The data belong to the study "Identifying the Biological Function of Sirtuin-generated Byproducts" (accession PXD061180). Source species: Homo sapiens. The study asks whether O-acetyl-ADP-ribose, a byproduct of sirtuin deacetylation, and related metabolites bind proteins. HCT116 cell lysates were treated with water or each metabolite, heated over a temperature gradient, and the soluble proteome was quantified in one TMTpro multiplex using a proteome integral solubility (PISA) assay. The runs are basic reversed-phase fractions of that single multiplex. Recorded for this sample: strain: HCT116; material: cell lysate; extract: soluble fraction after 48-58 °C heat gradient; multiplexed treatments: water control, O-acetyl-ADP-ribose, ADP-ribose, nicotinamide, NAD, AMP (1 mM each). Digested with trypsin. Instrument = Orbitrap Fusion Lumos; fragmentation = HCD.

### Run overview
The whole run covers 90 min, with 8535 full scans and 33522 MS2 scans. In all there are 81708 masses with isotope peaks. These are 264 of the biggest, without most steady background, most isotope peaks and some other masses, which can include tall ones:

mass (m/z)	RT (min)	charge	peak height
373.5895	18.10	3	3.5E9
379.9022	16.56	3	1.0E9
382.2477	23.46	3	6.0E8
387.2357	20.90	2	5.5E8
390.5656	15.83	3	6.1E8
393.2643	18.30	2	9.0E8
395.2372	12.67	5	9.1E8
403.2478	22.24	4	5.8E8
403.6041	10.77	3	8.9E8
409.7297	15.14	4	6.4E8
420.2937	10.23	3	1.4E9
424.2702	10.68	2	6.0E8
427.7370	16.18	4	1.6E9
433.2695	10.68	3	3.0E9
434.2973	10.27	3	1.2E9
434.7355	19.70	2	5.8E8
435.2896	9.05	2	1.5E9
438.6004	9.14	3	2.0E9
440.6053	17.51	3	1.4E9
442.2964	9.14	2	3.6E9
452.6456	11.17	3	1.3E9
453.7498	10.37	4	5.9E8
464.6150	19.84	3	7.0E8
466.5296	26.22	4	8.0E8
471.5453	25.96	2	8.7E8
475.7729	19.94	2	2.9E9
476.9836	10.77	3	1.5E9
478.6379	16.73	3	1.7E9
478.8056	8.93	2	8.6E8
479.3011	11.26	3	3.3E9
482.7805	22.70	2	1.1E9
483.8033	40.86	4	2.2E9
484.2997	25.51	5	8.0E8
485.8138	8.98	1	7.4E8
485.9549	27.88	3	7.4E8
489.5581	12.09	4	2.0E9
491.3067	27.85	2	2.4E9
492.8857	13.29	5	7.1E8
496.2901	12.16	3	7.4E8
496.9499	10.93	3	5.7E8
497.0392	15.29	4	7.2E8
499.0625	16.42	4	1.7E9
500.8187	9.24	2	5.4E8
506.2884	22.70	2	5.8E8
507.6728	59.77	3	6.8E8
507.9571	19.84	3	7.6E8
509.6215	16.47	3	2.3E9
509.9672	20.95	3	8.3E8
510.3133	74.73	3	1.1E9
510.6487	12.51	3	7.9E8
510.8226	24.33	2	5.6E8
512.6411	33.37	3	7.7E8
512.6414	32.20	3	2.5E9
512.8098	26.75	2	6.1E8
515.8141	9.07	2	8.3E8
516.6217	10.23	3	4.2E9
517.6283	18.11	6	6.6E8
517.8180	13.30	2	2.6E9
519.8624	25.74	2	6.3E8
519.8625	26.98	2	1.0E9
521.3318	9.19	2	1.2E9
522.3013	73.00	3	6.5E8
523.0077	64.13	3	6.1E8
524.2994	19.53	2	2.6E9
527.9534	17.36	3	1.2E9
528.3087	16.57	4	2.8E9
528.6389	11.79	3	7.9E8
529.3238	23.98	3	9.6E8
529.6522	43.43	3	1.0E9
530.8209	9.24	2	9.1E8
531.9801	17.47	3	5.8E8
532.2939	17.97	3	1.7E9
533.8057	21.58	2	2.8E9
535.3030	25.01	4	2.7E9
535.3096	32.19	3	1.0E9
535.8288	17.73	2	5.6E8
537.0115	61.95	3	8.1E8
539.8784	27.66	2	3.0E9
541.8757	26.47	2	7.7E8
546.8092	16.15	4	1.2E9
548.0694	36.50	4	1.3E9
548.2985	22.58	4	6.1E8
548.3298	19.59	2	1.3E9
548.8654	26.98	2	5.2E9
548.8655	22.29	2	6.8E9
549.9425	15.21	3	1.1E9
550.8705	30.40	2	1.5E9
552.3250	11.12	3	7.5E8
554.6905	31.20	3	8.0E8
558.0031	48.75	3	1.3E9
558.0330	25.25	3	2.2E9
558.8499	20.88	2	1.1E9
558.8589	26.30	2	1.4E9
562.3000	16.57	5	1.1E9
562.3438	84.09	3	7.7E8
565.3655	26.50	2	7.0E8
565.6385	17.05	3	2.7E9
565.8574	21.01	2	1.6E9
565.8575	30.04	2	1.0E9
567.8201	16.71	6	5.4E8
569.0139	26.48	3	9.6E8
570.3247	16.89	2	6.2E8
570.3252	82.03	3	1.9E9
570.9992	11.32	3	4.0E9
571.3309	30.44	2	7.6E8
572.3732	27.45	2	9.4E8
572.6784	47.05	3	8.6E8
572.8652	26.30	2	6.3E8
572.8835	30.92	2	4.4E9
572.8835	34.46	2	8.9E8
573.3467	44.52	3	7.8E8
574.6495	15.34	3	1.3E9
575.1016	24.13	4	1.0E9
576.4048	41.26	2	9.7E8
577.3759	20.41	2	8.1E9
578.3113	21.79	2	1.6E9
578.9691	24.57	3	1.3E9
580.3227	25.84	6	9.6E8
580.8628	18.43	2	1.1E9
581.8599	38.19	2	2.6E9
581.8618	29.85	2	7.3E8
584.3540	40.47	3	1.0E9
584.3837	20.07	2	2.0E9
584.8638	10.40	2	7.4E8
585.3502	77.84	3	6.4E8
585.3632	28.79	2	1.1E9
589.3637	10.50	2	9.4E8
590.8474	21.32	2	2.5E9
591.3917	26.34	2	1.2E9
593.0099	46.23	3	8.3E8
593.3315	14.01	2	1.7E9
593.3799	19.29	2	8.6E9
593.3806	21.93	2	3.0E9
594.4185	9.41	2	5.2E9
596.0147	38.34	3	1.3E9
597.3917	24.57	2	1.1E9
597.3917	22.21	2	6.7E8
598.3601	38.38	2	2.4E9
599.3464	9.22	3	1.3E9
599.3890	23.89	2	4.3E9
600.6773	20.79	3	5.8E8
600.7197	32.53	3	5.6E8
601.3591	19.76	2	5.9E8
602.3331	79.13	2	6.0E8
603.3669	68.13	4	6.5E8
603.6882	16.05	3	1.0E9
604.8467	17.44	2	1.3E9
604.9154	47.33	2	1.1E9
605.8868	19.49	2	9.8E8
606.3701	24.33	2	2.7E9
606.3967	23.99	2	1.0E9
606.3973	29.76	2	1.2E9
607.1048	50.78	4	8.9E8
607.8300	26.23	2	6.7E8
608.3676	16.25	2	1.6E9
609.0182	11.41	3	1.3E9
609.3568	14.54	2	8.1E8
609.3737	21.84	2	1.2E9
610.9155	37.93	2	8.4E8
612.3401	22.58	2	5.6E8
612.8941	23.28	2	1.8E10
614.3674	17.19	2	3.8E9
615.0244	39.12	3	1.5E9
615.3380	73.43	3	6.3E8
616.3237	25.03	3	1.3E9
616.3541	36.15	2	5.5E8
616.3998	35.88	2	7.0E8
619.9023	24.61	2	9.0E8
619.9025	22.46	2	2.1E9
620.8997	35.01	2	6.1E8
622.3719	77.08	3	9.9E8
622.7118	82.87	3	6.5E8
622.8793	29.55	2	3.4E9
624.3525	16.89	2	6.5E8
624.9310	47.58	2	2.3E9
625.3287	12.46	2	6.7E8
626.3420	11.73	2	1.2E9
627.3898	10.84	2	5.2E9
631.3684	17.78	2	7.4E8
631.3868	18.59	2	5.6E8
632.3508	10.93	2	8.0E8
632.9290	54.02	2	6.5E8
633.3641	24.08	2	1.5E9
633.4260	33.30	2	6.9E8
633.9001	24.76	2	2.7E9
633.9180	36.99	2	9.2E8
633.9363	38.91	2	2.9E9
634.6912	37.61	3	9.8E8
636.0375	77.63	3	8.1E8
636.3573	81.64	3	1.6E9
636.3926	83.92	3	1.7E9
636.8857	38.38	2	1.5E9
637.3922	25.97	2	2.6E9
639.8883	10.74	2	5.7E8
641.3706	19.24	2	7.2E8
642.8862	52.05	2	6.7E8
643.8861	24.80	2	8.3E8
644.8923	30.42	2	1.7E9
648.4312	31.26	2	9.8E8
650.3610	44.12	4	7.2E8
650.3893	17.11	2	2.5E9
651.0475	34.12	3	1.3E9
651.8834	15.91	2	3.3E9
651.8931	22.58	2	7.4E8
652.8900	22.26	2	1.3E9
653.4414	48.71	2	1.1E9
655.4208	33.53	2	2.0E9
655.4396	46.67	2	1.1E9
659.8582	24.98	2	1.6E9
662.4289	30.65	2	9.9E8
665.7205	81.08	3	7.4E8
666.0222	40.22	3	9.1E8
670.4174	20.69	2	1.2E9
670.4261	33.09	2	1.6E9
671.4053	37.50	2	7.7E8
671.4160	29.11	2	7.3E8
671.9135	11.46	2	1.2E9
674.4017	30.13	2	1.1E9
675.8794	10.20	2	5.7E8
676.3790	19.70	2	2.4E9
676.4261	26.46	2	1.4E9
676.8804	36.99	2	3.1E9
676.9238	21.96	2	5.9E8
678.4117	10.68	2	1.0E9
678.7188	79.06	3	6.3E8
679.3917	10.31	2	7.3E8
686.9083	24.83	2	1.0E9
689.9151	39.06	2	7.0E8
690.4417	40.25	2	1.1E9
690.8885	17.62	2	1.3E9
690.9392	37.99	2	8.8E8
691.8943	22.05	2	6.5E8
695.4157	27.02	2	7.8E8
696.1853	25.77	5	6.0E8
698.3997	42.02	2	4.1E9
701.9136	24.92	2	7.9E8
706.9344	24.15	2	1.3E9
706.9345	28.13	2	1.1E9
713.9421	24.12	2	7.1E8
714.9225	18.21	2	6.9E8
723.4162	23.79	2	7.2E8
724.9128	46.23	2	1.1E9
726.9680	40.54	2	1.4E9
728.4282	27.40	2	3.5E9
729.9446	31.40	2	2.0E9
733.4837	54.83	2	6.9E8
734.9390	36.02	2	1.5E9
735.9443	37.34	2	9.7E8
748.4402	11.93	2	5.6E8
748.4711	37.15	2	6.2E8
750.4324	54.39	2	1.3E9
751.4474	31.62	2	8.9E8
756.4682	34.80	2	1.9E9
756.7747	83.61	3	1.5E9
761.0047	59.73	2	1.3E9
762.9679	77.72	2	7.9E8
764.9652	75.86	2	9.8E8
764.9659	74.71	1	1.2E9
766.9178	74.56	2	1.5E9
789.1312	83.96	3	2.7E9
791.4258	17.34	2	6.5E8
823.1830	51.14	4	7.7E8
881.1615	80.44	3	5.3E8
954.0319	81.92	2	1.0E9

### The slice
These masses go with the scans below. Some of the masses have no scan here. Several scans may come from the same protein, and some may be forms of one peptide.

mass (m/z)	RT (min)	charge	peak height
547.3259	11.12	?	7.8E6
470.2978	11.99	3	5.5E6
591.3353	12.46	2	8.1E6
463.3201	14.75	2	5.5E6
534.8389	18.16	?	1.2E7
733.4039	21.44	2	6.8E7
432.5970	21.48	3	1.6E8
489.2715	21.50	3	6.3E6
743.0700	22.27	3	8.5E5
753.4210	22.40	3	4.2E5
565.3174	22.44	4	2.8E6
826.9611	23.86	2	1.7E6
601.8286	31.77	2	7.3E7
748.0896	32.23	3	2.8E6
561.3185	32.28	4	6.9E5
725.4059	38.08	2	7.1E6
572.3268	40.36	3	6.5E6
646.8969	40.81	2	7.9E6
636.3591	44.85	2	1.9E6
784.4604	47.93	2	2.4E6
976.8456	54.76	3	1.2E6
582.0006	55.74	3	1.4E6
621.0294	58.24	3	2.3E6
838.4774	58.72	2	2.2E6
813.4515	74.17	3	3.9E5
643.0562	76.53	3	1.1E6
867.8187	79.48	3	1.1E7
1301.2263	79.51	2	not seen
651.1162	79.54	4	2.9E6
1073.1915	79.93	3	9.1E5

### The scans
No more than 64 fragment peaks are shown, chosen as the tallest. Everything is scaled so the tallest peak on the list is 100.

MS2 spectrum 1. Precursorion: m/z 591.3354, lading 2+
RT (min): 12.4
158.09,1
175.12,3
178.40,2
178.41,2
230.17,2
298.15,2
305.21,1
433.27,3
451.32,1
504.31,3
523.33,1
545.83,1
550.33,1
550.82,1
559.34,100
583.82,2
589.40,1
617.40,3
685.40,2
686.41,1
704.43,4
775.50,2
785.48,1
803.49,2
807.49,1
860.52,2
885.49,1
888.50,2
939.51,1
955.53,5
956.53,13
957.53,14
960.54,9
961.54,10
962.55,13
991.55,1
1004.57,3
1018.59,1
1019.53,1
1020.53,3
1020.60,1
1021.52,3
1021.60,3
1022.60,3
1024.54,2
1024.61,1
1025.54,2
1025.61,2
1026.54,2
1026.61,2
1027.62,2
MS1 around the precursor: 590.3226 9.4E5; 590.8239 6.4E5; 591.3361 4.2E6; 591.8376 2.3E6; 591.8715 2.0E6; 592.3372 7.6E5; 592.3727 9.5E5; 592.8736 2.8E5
Candidates, best first:
1. [+304.2071]-QAISVGM[+15.9949]R	probable, 90%
From: Zinc phosphodiesterase ELAC protein 2 (ELAC2, Q9BQ52)
Assignments:
mz,ion
559.34,parent-64^2
704.43,b4
504.31,b2
617.40,b3
175.12,y1
433.27,b1
775.50,a5
685.40,y7-64
860.52,b6
803.49,b5
589.40,a3
686.41,b4-18
305.21,cleaved tag
158.09,y1-17
785.48,b5-18

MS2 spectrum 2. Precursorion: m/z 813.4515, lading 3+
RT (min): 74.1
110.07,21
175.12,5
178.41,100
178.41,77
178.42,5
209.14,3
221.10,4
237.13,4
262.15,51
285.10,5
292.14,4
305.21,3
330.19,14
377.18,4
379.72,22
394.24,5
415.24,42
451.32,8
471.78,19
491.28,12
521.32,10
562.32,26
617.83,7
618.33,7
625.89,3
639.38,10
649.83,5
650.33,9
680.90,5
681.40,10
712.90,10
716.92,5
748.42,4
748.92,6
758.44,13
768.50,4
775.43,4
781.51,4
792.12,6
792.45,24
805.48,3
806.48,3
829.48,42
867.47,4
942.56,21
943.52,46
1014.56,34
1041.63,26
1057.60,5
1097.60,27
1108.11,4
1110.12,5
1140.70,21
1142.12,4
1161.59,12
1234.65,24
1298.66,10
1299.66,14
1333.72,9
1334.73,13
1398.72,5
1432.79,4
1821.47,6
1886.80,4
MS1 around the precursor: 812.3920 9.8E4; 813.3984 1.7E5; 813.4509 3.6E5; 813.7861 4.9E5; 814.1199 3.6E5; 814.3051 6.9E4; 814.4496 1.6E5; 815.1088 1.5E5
Candidates, best first:
1. [+304.2071]-ADAPVALVVHM[+15.9949]APASVLVDSR	confident, 99%
From: Zinc phosphodiesterase ELAC protein 2 (ELAC2, Q9BQ52)
Assignments:
mz,ion
262.15,y2
943.52,y9
829.48,b6
1014.56,y10
1097.60,y11-64
1041.63,b8
562.32,b3
1234.65,y12-64
942.56,b7
110.07,H immonium
1140.70,b9
1299.66,y12+i
1334.73,y13-64+i
758.44,b5
491.28,b2
1161.59,y11
639.38,b10^2
1298.66,y12
712.90,b11^2
1333.72,y13-64
618.33,y12-64^2+i
617.83,y12-64^2
792.12,parent-64^3
748.92,b12^2+i
285.10,int HM[+15.9949]
175.12,y1
649.83,y12^2
1432.79,y14-64
237.13,int VH
748.42,b12^2
775.43,y7
377.18,y3
305.21,cleaved tag
209.14,int VH-28

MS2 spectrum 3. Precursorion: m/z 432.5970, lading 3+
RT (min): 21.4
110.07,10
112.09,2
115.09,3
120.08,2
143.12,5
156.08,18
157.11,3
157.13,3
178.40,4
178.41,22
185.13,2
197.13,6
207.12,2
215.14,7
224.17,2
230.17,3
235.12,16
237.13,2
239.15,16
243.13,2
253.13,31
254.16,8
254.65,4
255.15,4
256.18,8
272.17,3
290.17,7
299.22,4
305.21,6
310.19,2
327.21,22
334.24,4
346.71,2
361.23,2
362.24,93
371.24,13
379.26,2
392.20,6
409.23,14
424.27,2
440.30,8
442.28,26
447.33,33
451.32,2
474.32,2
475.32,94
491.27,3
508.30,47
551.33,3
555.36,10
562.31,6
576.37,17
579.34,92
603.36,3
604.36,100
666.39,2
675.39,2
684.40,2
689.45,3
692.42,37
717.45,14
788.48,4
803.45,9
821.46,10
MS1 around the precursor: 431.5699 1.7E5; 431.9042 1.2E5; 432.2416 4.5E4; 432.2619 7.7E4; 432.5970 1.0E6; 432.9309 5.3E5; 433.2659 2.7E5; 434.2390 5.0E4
Candidates, best first:
1. [+304.2071]-GIELAVRPH	confident, 99%
From: Zinc phosphodiesterase ELAC protein 2 (ELAC2, Q9BQ52)
Assignments:
mz,ion
604.36,b3
475.32,b2
362.24,b1
579.34,y5
508.30,y4
692.42,y6
447.33,a2
253.13,y2
327.21,int AVR
156.08,y1
576.37,a3
235.12,y2-18
717.45,b4
409.23,y3
821.46,y7
110.07,H immonium
803.45,y7-18
440.30,int LAVR
256.18,int VR
254.16,int RP
290.17,y5^2
215.14,int IE-28
392.20,y3-17
562.31,y5-17
305.21,cleaved tag
334.24,a1
254.65,y4^2
788.48,b5
157.13,int LA-28
689.45,a4
491.27,y4-17
112.09,R-17 immonium
243.13,int IE
185.13,int LA
424.27,int AVRP
346.71,y6^2
675.39,y6-17

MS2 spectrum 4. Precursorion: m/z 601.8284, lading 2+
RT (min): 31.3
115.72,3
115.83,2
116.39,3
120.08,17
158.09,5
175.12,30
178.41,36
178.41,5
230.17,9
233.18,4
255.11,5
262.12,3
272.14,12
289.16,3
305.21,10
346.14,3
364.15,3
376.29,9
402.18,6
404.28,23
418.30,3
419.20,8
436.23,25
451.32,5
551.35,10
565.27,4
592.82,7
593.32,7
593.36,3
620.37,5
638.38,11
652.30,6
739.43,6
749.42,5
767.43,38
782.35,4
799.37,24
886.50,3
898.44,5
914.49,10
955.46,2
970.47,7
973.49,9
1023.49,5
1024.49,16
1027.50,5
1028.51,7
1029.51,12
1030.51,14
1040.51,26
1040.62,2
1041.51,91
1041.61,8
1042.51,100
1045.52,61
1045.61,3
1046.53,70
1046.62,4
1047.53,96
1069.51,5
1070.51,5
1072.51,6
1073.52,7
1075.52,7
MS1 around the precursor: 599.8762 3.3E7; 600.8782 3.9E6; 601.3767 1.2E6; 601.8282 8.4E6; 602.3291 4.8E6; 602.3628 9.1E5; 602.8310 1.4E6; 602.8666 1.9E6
Candidates, best first:
1. [+304.2071]-VFSEFNR	confident, 99%
From: Zinc phosphodiesterase ELAC protein 2 (ELAC2, Q9BQ52)
Assignments:
mz,ion
767.43,b4
175.12,y1
436.23,y3
799.37,y6
404.28,b1
120.08,F immonium
272.14,y2-17
638.38,b3
551.35,b2
914.49,b5
305.21,cleaved tag
376.29,a1
419.20,y3-17
593.32,parent-17^2
592.82,parent-18^2
652.30,y5
739.43,a4
620.37,b3-18
158.09,y1-17
749.42,b4-18
565.27,y4
782.35,y6-17
886.50,a5
364.15,int FSE
289.16,y2
346.14,int FSE-18

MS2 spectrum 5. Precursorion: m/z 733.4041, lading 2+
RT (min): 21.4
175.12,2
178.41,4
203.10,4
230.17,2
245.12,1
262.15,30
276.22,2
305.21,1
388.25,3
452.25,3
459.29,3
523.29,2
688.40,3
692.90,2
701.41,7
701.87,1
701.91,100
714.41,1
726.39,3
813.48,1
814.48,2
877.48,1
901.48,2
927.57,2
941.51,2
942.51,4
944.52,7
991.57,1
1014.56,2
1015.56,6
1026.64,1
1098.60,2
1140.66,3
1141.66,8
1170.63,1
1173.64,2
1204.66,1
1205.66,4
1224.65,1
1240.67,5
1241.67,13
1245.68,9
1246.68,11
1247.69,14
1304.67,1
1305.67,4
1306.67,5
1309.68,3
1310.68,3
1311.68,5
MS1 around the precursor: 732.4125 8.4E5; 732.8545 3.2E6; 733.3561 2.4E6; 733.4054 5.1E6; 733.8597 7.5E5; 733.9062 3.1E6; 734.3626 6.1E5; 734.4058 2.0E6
Against scan 2, this peptide measures about 972.54 Da lighter. Shared peaks include that scan's y1, y2 and y10.
Candidates, best first:
1. [+304.2071]-M[+15.9949]APASVLVDSR	confident, 99%
From: Zinc phosphodiesterase ELAC protein 2 (ELAC2, Q9BQ52)
Assignments:
mz,ion
262.15,y2
701.41,parent-64^2
452.25,b1
1140.66,b9-64
688.40,y6
459.29,b2-64
175.12,y1
1014.56,y10
523.29,b2
245.12,y2-17
305.21,cleaved tag
877.48,b6
813.48,b6-64
1204.66,b9
714.41,b5-64

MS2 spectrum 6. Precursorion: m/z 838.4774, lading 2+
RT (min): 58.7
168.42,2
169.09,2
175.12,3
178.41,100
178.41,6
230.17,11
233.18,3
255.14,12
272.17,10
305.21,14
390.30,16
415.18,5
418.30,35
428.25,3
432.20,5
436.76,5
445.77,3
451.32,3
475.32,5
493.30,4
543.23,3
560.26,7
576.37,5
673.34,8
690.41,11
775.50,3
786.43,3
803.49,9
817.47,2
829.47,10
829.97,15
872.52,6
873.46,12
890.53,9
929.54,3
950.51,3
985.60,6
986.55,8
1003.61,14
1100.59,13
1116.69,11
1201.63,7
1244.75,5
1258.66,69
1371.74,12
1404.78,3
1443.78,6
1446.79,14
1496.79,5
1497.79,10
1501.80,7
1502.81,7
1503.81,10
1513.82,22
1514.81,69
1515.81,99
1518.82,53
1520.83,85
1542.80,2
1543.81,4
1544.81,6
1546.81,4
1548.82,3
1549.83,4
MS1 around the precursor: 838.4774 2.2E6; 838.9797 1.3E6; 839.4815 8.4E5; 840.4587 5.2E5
Candidates, best first:
1. [+304.2071]-IGTNLSLIQC[+57.0215]PR	confident, 99%
From: Mitochondrial fission regulator 1 (MTFR1, Q15390)
Assignments:
mz,ion
1258.66,y11
418.30,b1
390.30,a1
829.97,parent-17^2
305.21,cleaved tag
1003.61,b7
1100.59,y9
255.14,y2-17
873.46,y7
1116.69,b8
690.41,b4
829.47,parent-18^2
272.17,y2
890.53,b6
803.49,b5
986.55,y8
673.34,y5
560.26,y4
1201.63,y10
872.52,b6-18
985.60,b7-18
415.18,y3-17
1244.75,b9
475.32,b2
576.37,b3
432.20,y3
543.23,y4-17
786.43,y6
1404.78,b10
175.12,y1
428.25,int NLSL
775.50,a5

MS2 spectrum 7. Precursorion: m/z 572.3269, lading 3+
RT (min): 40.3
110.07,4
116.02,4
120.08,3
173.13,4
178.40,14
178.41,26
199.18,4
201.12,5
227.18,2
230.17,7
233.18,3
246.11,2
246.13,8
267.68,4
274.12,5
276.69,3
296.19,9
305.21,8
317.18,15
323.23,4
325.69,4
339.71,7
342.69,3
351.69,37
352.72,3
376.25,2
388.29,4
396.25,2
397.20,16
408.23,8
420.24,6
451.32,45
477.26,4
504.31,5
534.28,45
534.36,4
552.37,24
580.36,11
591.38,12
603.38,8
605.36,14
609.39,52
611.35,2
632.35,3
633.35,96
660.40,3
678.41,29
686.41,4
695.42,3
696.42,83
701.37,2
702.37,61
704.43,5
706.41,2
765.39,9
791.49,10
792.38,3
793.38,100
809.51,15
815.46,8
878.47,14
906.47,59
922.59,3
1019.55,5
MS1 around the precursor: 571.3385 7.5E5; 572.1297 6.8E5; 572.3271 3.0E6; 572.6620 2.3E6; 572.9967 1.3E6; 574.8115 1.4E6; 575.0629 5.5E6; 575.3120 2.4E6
Candidates, best first:
1. [+304.2071]-DGGVC[+57.0215]LLSGTK[+304.2071]	confident, 99%
From: Cation-independent mannose-6-phosphate receptor (IGF2R, P11717)
Assignments:
mz,ion
793.38,b5
633.35,b4
696.42,y4
906.47,b6
609.39,y3
451.32,y1
534.28,b3
678.41,y4-18
552.37,y2
809.51,y5
605.36,a4
878.47,a6
591.38,y3-18
791.49,y5-18
765.39,a5
296.19,y3-18^2
246.13,int C[+57.0215]L-28
305.21,cleaved tag
339.71,y4-18^2
420.24,b1
1019.55,b7
274.12,int C[+57.0215]L
201.12,int LS
173.13,int LS-28
477.26,b2
199.18,int LL-28
267.68,y2-18^2
534.36,y2-18
276.69,y2^2
922.59,y6
227.18,int LL
396.25,y5-18^2
611.35,y9-17^2
246.11,int SGT

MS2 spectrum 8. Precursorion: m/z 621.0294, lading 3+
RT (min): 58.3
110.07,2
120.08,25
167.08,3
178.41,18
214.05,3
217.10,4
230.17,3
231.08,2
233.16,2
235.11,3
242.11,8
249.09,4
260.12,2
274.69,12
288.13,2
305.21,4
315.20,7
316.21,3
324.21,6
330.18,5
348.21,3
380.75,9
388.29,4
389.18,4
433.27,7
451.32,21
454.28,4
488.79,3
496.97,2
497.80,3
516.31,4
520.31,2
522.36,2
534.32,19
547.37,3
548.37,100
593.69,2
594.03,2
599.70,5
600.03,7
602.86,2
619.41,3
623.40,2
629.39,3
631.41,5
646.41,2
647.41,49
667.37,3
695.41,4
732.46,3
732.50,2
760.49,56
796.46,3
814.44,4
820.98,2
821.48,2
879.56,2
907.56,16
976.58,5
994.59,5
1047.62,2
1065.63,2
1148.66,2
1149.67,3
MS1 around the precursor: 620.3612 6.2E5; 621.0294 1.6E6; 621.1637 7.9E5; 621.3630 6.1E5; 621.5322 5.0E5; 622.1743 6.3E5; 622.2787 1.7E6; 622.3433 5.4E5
Candidates, best first:
1. [+304.2071]-QTLLFSATM[+15.9949]PK[+304.2071]	confident, 99%
From: Probable ATP-dependent RNA helicase DDX41 (DDX41, Q9UJV9)
Assignments:
mz,ion
548.37,y2
760.49,b4
647.41,b3
120.08,F immonium
451.32,y1
534.32,b2
907.56,b5
274.69,y2^2
242.11,int SAT-18
433.27,b1
600.03,parent-64^3+i
994.59,b6
599.70,parent-64^3
631.41,y3-64
976.58,b6-18
305.21,cleaved tag
695.41,y3
516.31,b2-18
249.09,int TM[+15.9949]
217.10,int FS-18
732.46,y4-64
796.46,y4
619.41,a3
348.21,y3^2
235.11,int FS
629.39,b3-18
1149.67,b8-18+i
316.21,y3-64^2
1148.66,b8-18
1047.62,b7-18
1065.63,b7
879.56,a5
732.50,a4
231.08,int TM[+15.9949]-18
260.12,int SAT

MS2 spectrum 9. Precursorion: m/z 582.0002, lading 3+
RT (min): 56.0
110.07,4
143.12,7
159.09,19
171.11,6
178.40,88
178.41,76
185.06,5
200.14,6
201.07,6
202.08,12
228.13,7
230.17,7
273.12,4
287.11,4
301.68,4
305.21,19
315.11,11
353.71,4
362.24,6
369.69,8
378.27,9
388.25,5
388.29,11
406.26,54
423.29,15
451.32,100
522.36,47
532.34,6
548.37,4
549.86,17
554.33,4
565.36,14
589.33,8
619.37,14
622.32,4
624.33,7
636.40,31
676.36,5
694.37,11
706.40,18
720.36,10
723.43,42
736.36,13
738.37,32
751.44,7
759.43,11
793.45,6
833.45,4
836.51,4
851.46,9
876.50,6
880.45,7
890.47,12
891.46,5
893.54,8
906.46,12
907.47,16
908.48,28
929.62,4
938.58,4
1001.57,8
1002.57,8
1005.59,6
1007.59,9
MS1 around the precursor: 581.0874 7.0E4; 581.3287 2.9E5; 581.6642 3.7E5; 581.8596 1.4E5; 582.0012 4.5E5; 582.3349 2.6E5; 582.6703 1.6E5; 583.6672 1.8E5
Candidates, best first:
1. [+304.2071]-TW[+31.9898]NLGLSNAK[+304.2071]	probable, 90%
From: Cation-independent mannose-6-phosphate receptor (IGF2R, P11717)
Assignments:
mz,ion
451.32,y1
406.26,b1
522.36,y2
723.43,y4
738.37,b3
636.40,y3
908.48,b5
305.21,cleaved tag
159.09,W immonium
706.40,y4-17
619.37,y3-17
202.08,int SN
890.47,b5-18
720.36,b3-18
378.27,a1
851.46,b4
893.54,y6
228.13,int NL
143.12,int LG-28
624.33,b2
200.14,int NL-28
171.11,int LG
891.46,b5-17
833.45,b4-18
273.12,int SNA
353.71,y4-17^2
836.51,y5

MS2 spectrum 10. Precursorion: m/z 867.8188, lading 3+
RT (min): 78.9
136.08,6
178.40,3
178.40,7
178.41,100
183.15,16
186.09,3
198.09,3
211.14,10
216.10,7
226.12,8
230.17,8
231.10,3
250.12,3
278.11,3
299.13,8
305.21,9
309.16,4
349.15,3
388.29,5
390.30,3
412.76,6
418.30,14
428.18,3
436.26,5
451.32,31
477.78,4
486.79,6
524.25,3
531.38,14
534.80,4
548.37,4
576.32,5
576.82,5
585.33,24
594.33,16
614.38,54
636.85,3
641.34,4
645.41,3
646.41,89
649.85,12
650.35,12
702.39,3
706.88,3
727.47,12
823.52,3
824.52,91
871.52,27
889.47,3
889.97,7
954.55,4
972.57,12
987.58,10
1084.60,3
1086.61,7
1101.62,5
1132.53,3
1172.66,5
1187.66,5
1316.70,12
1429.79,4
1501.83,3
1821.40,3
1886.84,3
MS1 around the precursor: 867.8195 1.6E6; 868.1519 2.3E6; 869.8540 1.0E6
Candidates, best first:
1. [+304.2071]-LLDPQTNTEIANYPIYK[+304.2071]	confident, 99%
From: Rab GTPase-activating protein 1 (RABGAP1, Q9Y3P9)
Assignments:
mz,ion
824.52,y4
646.41,b3
614.38,y2
451.32,y1
871.52,b5
183.15,int PI-28
531.38,b2
418.30,b1
727.47,y3
1316.70,b9
972.57,b6
987.58,y5
211.14,int PI
305.21,cleaved tag
226.12,int PQ
216.10,int TN
1086.61,b7
136.08,Y immonium
412.76,y4^2
1172.66,y7
1101.62,y6
1187.66,b8
1429.79,b10
954.55,b6-18
390.30,a1
349.15,int ANY
231.10,int TE
250.12,int NY-28
1084.60,y6-17
198.09,int TN-18
278.11,int NY
186.09,int AN

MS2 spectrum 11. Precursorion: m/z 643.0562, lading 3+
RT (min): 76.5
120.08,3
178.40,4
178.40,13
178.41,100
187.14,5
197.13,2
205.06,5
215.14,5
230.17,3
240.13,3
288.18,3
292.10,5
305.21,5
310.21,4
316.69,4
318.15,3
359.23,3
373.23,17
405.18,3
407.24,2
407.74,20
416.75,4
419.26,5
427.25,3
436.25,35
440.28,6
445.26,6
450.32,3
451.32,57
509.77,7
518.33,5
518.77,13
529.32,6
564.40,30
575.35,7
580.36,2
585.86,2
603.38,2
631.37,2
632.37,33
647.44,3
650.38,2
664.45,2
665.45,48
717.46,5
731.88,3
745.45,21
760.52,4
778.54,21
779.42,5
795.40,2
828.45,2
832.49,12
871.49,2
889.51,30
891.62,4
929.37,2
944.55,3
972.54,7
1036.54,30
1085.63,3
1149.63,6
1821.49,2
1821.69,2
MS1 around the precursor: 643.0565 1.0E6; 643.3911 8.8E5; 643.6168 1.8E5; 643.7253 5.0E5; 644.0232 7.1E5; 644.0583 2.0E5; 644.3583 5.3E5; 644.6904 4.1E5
Candidates, best first:
1. [+304.2071]-NVGGLSGM[+15.9949]ILTLK[+304.2071]	confident, 99%
From: Zinc phosphodiesterase ELAC protein 2 (ELAC2, Q9BQ52)
Assignments:
mz,ion
451.32,y1
665.45,y3
632.37,b4
1036.54,b8
564.40,y2
889.51,b7
778.54,y4
745.45,b5
832.49,b6
575.35,b3
972.54,b8-64
1149.63,b9
187.14,int LT-28
292.10,int SGM[+15.9949]
305.21,cleaved tag
419.26,b1
518.33,b2
215.14,int LT
205.06,int GM[+15.9949]
717.46,a5
891.62,y5
760.52,y4-18
405.18,int LSGM[+15.9949]
647.44,y3-18
318.15,int GM[+15.9949]I
1085.63,b9-64
871.49,b7-18
197.13,int LT-18

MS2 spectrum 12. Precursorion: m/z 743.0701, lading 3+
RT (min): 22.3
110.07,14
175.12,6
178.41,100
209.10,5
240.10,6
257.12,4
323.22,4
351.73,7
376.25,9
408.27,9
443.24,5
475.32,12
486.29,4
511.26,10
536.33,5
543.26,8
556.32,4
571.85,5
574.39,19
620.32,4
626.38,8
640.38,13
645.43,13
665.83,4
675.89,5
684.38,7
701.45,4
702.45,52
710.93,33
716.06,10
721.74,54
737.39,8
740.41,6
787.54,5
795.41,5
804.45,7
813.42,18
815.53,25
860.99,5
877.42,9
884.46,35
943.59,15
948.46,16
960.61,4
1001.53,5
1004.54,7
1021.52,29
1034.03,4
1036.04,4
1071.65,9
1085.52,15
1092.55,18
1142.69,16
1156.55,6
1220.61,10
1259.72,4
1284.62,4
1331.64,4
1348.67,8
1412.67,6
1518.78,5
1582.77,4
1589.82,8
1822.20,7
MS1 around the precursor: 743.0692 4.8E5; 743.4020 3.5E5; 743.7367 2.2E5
Candidates, best first:
1. [+304.2071]-AVVAGIQQAHAEQLANM[+15.9949]R	confident, 99%
From: MAP kinase-activated protein kinase 5 (MAPKAPK5, Q8IW41)
Assignments:
mz,ion
721.74,parent-64^3
702.45,b5
884.46,y8-64
1021.52,y9-64
815.53,b6
574.39,b3
813.42,y7-64
1092.55,y10-64
948.46,y8
1142.69,b9
943.59,b7
1085.52,y9
110.07,H immonium
645.43,b4
640.38,b10^2
475.32,b2
511.26,y9-64^2
1220.61,y11-64
376.25,b1
877.42,y7
1071.65,b8
737.39,parent-17^3
1589.82,y15-64
1348.67,y12-64
543.26,y9^2
804.45,b13^2
684.38,y6-64
1412.67,y12
740.41,b12^2
1156.55,y10
175.12,y1
860.99,b14^2
787.54,a6
443.24,y4-64
675.89,b11^2
1518.78,y14-64
556.32,y5-64
620.32,y5
1582.77,y14
1284.62,y11

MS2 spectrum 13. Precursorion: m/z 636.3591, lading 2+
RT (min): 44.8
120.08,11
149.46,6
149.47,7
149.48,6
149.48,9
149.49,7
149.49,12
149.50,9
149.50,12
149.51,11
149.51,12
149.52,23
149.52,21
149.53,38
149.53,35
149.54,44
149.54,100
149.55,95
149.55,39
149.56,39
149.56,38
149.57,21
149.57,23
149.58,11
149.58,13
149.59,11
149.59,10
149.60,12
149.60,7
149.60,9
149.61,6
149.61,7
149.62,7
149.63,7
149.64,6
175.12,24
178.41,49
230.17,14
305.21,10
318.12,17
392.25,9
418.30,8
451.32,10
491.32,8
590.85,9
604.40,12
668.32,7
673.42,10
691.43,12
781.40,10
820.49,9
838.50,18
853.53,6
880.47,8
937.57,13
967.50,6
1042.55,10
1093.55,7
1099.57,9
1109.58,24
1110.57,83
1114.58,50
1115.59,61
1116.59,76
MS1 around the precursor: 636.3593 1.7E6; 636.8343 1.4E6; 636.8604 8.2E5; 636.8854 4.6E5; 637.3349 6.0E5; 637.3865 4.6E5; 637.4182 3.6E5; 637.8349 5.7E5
Candidates, best first:
1. [+304.2071]-SVISFVC[+57.0215]R	probable, 90%
From: Cation-independent mannose-6-phosphate receptor (IGF2R, P11717)
Assignments:
mz,ion
175.12,y1
838.50,b5
318.12,y2-17
937.57,b6
691.43,b4
604.40,b3
120.08,F immonium
781.40,y6
305.21,cleaved tag
673.42,b4-18
392.25,b1
820.49,b5-18
880.47,y7
491.32,b2
668.32,y5

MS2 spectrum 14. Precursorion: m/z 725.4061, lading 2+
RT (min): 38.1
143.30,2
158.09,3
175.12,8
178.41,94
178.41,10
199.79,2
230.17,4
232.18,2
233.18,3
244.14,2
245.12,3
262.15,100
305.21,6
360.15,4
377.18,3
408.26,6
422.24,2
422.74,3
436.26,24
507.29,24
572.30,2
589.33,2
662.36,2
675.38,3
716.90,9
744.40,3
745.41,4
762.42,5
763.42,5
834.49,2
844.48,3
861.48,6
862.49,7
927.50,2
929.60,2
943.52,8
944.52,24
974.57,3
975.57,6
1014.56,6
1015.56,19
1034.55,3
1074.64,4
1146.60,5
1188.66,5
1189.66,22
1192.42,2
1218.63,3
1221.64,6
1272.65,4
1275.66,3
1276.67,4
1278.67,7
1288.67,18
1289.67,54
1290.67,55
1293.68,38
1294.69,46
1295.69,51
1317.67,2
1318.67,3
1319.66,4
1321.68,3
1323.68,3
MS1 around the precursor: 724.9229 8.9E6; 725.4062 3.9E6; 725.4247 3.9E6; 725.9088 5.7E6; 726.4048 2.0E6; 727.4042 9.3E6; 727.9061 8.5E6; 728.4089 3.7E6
Relative to scan 5, this peptide measures about 16.00 Da lighter. Shared peaks include that scan's y1, y2 and y10. Shifted by that mass: scan 5's b1 to 436.26, b2 to 507.29, b6 to 861.48, b9 to 1188.66.
Candidates, best first:
1. [+304.2071]-MAPASVLVDSR	confident, 99%
From: Zinc phosphodiesterase ELAC protein 2 (ELAC2, Q9BQ52)
Assignments:
mz,ion
262.15,y2
507.29,b2
436.26,b1
943.52,y9
175.12,y1
1014.56,y10
305.21,cleaved tag
861.48,b6
408.26,a1
1188.66,b9
762.42,b5
360.15,y3-17
675.38,b4
974.57,b7
377.18,y3
245.12,y2-17
158.09,y1-17
744.40,b5-18
572.30,y5-17
244.14,y2-18
589.33,y5

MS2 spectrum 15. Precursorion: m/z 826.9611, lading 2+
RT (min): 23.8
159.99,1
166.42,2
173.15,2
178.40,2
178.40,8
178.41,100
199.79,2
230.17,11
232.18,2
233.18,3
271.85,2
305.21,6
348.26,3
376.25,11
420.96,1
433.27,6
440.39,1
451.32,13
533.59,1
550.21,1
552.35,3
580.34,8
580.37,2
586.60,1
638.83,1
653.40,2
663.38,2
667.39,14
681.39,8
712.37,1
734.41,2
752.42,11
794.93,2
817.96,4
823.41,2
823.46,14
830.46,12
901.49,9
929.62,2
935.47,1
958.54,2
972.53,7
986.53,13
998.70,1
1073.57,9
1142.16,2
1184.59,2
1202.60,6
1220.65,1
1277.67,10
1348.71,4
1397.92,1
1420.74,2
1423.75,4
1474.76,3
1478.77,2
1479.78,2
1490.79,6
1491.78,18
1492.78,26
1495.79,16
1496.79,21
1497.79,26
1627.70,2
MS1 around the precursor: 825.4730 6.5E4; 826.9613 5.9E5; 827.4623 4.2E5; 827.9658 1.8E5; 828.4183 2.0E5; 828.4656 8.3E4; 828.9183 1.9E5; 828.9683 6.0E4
Candidates, best first:
1. [+304.2071]-AGFTAAYSEK[+304.2071]	confident, 99%
From: Cation-independent mannose-6-phosphate receptor (IGF2R, P11717)
Assignments:
mz,ion
667.39,y3
823.46,b6
986.53,b7
451.32,y1
830.46,y4
376.25,b1
752.42,b5
1277.67,y9
901.49,y5
580.34,b3
681.39,b4
972.53,y6
305.21,cleaved tag
1202.60,b9
433.27,b2
817.96,parent-18^2
348.26,a1
552.35,a3
958.54,a7
663.38,b4-18
653.40,a4
734.41,b5-18
1184.59,b9-18
1220.65,y8

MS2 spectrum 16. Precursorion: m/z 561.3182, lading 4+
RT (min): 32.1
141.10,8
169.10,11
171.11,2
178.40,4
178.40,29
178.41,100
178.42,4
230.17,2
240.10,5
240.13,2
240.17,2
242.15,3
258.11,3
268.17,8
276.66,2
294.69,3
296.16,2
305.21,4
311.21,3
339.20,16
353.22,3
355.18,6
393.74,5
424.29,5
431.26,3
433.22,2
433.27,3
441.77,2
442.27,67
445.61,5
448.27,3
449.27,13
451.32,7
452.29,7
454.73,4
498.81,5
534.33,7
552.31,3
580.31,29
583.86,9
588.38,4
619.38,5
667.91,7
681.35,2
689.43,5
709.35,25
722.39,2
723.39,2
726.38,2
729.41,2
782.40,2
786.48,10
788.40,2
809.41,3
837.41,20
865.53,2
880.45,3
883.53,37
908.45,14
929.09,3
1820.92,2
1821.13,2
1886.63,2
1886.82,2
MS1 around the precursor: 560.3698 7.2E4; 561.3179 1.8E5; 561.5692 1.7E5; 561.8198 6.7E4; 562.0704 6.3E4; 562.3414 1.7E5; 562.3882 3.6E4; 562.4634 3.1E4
Candidates, best first:
1. [+304.2071]-GSMEQAPAVALPPTHK[+304.2071]	confident, 99%
From: RelA-associated inhibitor (PPP1R13L, Q8WUF5)
Assignments:
mz,ion
442.27,y5^2
883.53,y5
580.31,b3
709.35,b4
837.41,b5
339.20,int APAV
908.45,b6
449.27,b2
169.10,int AP
786.48,y4
583.86,y8^2
141.10,int AP-28
268.17,int PAV
452.29,int PAVAL
451.32,y1
667.91,y10^2
534.33,y7^2
445.61,y10^3
689.43,y3
393.74,y4^2
498.81,y6^2
240.10,int EQ-18
619.38,y9^2
588.38,y2
305.21,cleaved tag
552.31,a3
294.69,y2^2
431.26,b2-18
809.41,a5
258.11,int EQ
433.27,y5-18^2
242.15,int AVA
880.45,a6
171.11,int AV
681.35,a4
433.22,int PPTH
296.16,int PPT
865.53,y5-18
240.13,int APA

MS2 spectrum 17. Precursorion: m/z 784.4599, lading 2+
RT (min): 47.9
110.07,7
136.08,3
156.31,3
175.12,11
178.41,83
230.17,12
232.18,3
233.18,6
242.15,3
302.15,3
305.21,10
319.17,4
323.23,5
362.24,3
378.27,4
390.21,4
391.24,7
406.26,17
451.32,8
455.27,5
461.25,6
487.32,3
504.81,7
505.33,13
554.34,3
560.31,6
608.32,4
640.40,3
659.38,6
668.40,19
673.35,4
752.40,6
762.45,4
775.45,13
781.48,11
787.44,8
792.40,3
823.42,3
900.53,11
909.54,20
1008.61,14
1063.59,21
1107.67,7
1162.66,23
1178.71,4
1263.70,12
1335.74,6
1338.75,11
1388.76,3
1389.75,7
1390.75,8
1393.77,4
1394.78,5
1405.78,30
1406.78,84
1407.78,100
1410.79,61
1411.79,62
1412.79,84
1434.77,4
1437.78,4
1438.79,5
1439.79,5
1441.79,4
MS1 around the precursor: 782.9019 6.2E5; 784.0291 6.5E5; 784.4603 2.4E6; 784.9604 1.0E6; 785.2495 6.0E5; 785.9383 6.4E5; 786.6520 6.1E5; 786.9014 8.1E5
Candidates, best first:
1. [+304.2071]-TVYLQVVAAGSR	confident, 99%
From: Zinc phosphodiesterase ELAC protein 2 (ELAC2, Q9BQ52)
Assignments:
mz,ion
1162.66,y11
1063.59,y10
909.54,b5
668.40,b3
406.26,b1
1008.61,b6
505.33,b2
775.45,parent-18^2
900.53,y9
781.48,b4
175.12,y1
305.21,cleaved tag
787.44,y8
1107.67,b7
560.31,y6
461.25,y5
659.38,y7
378.27,a1
390.21,y4
1178.71,b8
319.17,y3
640.40,a3
242.15,int VAA
302.15,y3-17
136.08,Y immonium
487.32,b2-18

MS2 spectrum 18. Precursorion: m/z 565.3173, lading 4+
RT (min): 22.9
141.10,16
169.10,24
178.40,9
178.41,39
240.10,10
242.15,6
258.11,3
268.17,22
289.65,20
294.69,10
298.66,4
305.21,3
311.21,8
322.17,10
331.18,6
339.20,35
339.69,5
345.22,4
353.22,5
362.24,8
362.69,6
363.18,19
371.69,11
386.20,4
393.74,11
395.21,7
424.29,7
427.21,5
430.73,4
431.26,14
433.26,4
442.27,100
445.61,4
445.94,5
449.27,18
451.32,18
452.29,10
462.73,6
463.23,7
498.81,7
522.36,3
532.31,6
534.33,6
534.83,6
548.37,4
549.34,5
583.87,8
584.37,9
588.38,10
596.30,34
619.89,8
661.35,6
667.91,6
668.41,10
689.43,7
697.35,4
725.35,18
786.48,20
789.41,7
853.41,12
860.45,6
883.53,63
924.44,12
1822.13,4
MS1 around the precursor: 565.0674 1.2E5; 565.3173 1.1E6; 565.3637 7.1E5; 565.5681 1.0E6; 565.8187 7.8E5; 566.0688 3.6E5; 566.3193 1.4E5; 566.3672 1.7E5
Compared with scan 16, the neutral mass is about 16.00 Da heavier. Recurring here: scan 16's y4^2, y5, y5^2, y6^2, y7^2, y8^2, y10^2 and y10^3. Shifted by that mass: that scan's b3 to 596.30, b4 to 725.35, b5 to 853.41, b6 to 924.44.
Candidates, best first:
1. [+304.2071]-GSM[+15.9949]EQAPAVALPPTHK[+304.2071]	confident, 99%
From: RelA-associated inhibitor (PPP1R13L, Q8WUF5)
Assignments:
mz,ion
442.27,y5^2
883.53,y5
339.20,int APAV
596.30,b3
169.10,int AP
268.17,int PAV
786.48,y4
451.32,y1
725.35,b4
449.27,b2
141.10,int AP-28
431.26,b2-18
853.41,b5
924.44,b6
393.74,y4^2
452.29,int PAVAL
588.38,y2
294.69,y2^2
240.10,int EQ-18
668.41,y10^2+i
584.37,y8^2+i
583.87,y8^2
362.24,b1
498.81,y6^2
789.41,b5-64
689.43,y3
860.45,b6-64
534.83,y7^2+i
667.91,y10^2
661.35,b4-64
534.33,y7^2
242.15,int AVA
532.31,b3-64
445.94,y10^3+i
549.34,int PAVALP
433.26,y5-18^2
345.22,y3^2
445.61,y10^3
697.35,a4
258.11,int EQ
305.21,cleaved tag

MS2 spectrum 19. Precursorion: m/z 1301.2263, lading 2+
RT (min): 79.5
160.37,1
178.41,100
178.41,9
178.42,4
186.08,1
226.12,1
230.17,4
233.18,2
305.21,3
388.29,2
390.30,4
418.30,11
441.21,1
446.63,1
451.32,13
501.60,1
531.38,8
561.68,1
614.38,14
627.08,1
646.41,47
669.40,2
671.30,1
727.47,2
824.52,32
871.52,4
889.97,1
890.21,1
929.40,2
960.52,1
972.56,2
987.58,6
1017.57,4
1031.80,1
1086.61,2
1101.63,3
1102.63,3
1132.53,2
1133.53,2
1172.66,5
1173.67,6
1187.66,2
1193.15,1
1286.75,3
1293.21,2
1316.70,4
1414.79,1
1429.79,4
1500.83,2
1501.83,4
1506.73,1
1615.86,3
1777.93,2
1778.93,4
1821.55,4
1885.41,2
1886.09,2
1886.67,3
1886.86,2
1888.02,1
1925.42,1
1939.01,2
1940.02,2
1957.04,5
Same neutral mass as scan 10, in a different charge state. Recurring here: scan 10's b10, y1, y2, y3, y4, y5, y6 and y7.
Candidates, best first:
1. [+304.2071]-LLDPQTNTEIANYPIYK[+304.2071]	confident, 99%
From: Rab GTPase-activating protein 1 (RABGAP1, Q9Y3P9)
Assignments:
mz,ion
646.41,b3
824.52,y4
614.38,y2
451.32,y1
418.30,b1
531.38,b2
1173.67,y7+i
987.58,y5
1172.66,y7
390.30,a1
1316.70,b9
1429.79,b10
871.52,b5
1102.63,y6+i
305.21,cleaved tag
1101.63,y6
1187.66,b8
1086.61,b7
972.56,b6
1940.02,y14-17+i
1500.83,b11
1777.93,b13
1939.01,y14-17
727.47,y3
1414.79,y9
441.21,int PQTN
671.30,int PQTNTE
226.12,int PQ

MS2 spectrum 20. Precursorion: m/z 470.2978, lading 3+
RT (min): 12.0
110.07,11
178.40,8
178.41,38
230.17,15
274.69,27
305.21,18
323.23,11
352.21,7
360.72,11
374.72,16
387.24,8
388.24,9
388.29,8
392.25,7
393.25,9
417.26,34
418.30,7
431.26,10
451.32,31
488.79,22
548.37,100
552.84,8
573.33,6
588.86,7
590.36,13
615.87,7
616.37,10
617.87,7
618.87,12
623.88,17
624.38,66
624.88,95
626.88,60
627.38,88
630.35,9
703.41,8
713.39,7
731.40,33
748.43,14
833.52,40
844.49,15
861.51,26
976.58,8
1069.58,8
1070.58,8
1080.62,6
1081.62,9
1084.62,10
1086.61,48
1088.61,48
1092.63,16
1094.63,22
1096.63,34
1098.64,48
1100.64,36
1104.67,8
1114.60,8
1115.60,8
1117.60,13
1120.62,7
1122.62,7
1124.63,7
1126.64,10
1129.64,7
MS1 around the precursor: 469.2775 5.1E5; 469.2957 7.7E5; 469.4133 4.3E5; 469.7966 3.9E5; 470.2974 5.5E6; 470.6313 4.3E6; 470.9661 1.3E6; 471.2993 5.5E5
Candidates, best first:
1. [+304.2071]-REGTIPK[+304.2071]	probable, 95%
From: Cation-independent mannose-6-phosphate receptor (IGF2R, P11717)
Assignments:
mz,ion
548.37,y2
833.52,a5
731.40,b4-17
451.32,y1
274.69,y2^2
861.51,b5
305.21,cleaved tag
374.72,b4^2
844.49,b5-17
748.43,b4
590.36,b2
431.26,b5^2
630.35,b3-17
573.33,b2-17

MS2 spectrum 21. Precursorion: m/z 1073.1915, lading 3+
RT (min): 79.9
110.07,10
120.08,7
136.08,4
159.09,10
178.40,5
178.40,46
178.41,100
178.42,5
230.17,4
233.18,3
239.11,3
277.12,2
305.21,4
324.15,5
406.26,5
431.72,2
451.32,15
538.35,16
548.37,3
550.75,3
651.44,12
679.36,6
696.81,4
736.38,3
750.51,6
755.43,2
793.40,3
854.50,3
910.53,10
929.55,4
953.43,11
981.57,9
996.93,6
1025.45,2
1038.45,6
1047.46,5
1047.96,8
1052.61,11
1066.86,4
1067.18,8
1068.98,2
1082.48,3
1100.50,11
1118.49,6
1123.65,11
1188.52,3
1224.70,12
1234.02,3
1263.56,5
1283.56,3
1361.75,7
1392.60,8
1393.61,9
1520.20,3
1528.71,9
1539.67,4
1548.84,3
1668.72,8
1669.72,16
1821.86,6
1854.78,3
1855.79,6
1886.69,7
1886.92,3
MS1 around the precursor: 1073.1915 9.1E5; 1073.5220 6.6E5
Candidates, best first:
1. [+304.2071]-TSGEGGC[+57.0215]FYEFEWHTAAAC[+57.0215]VLSK[+304.2071] isolated at M+2	confident, 99%
From: Cation-independent mannose-6-phosphate receptor (IGF2R, P11717)
Assignments:
mz,ion
538.35,y2
1669.72,b12+i
451.32,y1
1224.70,y9
651.44,y3
1123.65,y8
953.43,b7
1052.61,y7
1100.50,b8
159.09,W immonium
110.07,H immonium
910.53,y5
981.57,y6
1393.61,b10+i
1668.72,b12
1392.60,b10
120.08,F immonium
1361.75,y10
750.51,y4
679.36,b4
1855.79,b13+i
1263.56,b9
324.15,int WH
406.26,b1
305.21,cleaved tag
136.08,Y immonium
1539.67,b11
1082.48,b16^2
1854.78,b13
793.40,b6
736.38,b5
239.11,int HT
277.12,int EF

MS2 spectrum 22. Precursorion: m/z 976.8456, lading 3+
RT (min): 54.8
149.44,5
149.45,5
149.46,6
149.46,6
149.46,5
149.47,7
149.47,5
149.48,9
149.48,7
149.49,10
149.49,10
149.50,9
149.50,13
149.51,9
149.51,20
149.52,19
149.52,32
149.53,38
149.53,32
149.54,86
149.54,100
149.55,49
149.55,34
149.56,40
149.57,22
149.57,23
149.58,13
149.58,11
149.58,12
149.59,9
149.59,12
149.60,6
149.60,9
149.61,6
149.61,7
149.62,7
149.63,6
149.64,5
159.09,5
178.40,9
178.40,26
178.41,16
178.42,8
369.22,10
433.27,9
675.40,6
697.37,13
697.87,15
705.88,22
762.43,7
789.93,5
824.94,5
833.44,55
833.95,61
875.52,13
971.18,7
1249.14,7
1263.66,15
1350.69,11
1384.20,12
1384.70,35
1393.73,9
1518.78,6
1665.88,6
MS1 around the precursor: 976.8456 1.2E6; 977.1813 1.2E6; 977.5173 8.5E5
Candidates, best first:
1. [+304.2071]-QLESLWSDSPAPPGPQAGPPSRPPR	probable, 90%
From: RelA-associated inhibitor (PPP1R13L, Q8WUF5)
Assignments:
mz,ion
833.95,y17^2+i
833.44,y17^2
705.88,y14^2
697.87,y14-17^2+i
1263.66,b8
697.37,y14-17^2
875.52,b5
1350.69,b9
369.22,y3
433.27,b1
1393.73,y14-17
971.18,parent-17^3
762.43,b4
675.40,b3
1518.78,b11
1665.88,y17
824.94,y17-17^2
159.09,W immonium
789.93,y16^2

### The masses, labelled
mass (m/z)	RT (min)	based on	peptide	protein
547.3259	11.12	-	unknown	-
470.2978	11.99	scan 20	[+304.2071]-REGTIPK[+304.2071]	IGF2R
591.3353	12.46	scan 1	[+304.2071]-QAISVGM[+15.9949]R	ELAC2
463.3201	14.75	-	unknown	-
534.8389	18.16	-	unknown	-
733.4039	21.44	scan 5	[+304.2071]-M[+15.9949]APASVLVDSR	ELAC2
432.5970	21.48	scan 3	[+304.2071]-GIELAVRPH	ELAC2
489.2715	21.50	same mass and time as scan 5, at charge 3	[+304.2071]-M[+15.9949]APASVLVDSR	ELAC2
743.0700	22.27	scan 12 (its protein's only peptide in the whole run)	[+304.2071]-AVVAGIQQAHAEQLANM[+15.9949]R	MAPKAPK5 (rests on one peptide)
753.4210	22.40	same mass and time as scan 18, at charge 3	[+304.2071]-GSM[+15.9949]EQAPAVALPPTHK[+304.2071]	PPP1R13L
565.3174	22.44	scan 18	[+304.2071]-GSM[+15.9949]EQAPAVALPPTHK[+304.2071]	PPP1R13L
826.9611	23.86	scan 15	[+304.2071]-AGFTAAYSEK[+304.2071]	IGF2R
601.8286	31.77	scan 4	[+304.2071]-VFSEFNR	ELAC2
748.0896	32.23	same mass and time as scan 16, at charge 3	[+304.2071]-GSMEQAPAVALPPTHK[+304.2071]	PPP1R13L
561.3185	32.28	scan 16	[+304.2071]-GSMEQAPAVALPPTHK[+304.2071]	PPP1R13L
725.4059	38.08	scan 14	[+304.2071]-MAPASVLVDSR	ELAC2
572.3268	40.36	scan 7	[+304.2071]-DGGVC[+57.0215]LLSGTK[+304.2071]	IGF2R
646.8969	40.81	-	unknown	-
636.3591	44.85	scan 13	[+304.2071]-SVISFVC[+57.0215]R	IGF2R
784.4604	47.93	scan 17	[+304.2071]-TVYLQVVAAGSR	ELAC2
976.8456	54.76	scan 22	[+304.2071]-QLESLWSDSPAPPGPQAGPPSRPPR	PPP1R13L
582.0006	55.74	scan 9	[+304.2071]-TW[+31.9898]NLGLSNAK[+304.2071]	IGF2R
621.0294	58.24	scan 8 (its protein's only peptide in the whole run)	[+304.2071]-QTLLFSATM[+15.9949]PK[+304.2071]	DDX41 (rests on one peptide)
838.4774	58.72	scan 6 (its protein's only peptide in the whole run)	[+304.2071]-IGTNLSLIQC[+57.0215]PR	MTFR1 (rests on one peptide)
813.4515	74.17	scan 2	[+304.2071]-ADAPVALVVHM[+15.9949]APASVLVDSR	ELAC2
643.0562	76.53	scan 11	[+304.2071]-NVGGLSGM[+15.9949]ILTLK[+304.2071]	ELAC2
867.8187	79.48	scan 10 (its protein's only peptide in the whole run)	[+304.2071]-LLDPQTNTEIANYPIYK[+304.2071]	RABGAP1 (rests on one peptide)
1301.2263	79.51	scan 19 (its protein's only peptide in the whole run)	[+304.2071]-LLDPQTNTEIANYPIYK[+304.2071]	RABGAP1 (rests on one peptide)
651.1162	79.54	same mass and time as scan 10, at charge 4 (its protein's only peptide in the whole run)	[+304.2071]-LLDPQTNTEIANYPIYK[+304.2071]	RABGAP1 (rests on one peptide)
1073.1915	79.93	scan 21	[+304.2071]-TSGEGGC[+57.0215]FYEFEWHTAAAC[+57.0215]VLSK[+304.2071] isolated at M+2	IGF2R

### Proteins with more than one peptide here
- Scans 1, 2, 3, 4, 5, 11, 14 and 17: 7 peptides of Zinc phosphodiesterase ELAC protein 2 (ELAC2, Q9BQ52). These scans cover residues 57-68, 76-82, 117-129, 160-168, 333-353 and 707-714 of its 826 residues.
- Scans 7, 9, 13, 15, 20 and 21: 6 peptides of Cation-independent mannose-6-phosphate receptor (IGF2R, P11717). These scans cover residues 293-299, 599-621, 688-697, 1536-1545, 1608-1615 and 1852-1862 of its 2491 residues.
- Scans 16, 18 and 22: 2 peptides of RelA-associated inhibitor (PPP1R13L, Q8WUF5). These scans cover residues 45-69 and 525-540 of its 828 residues.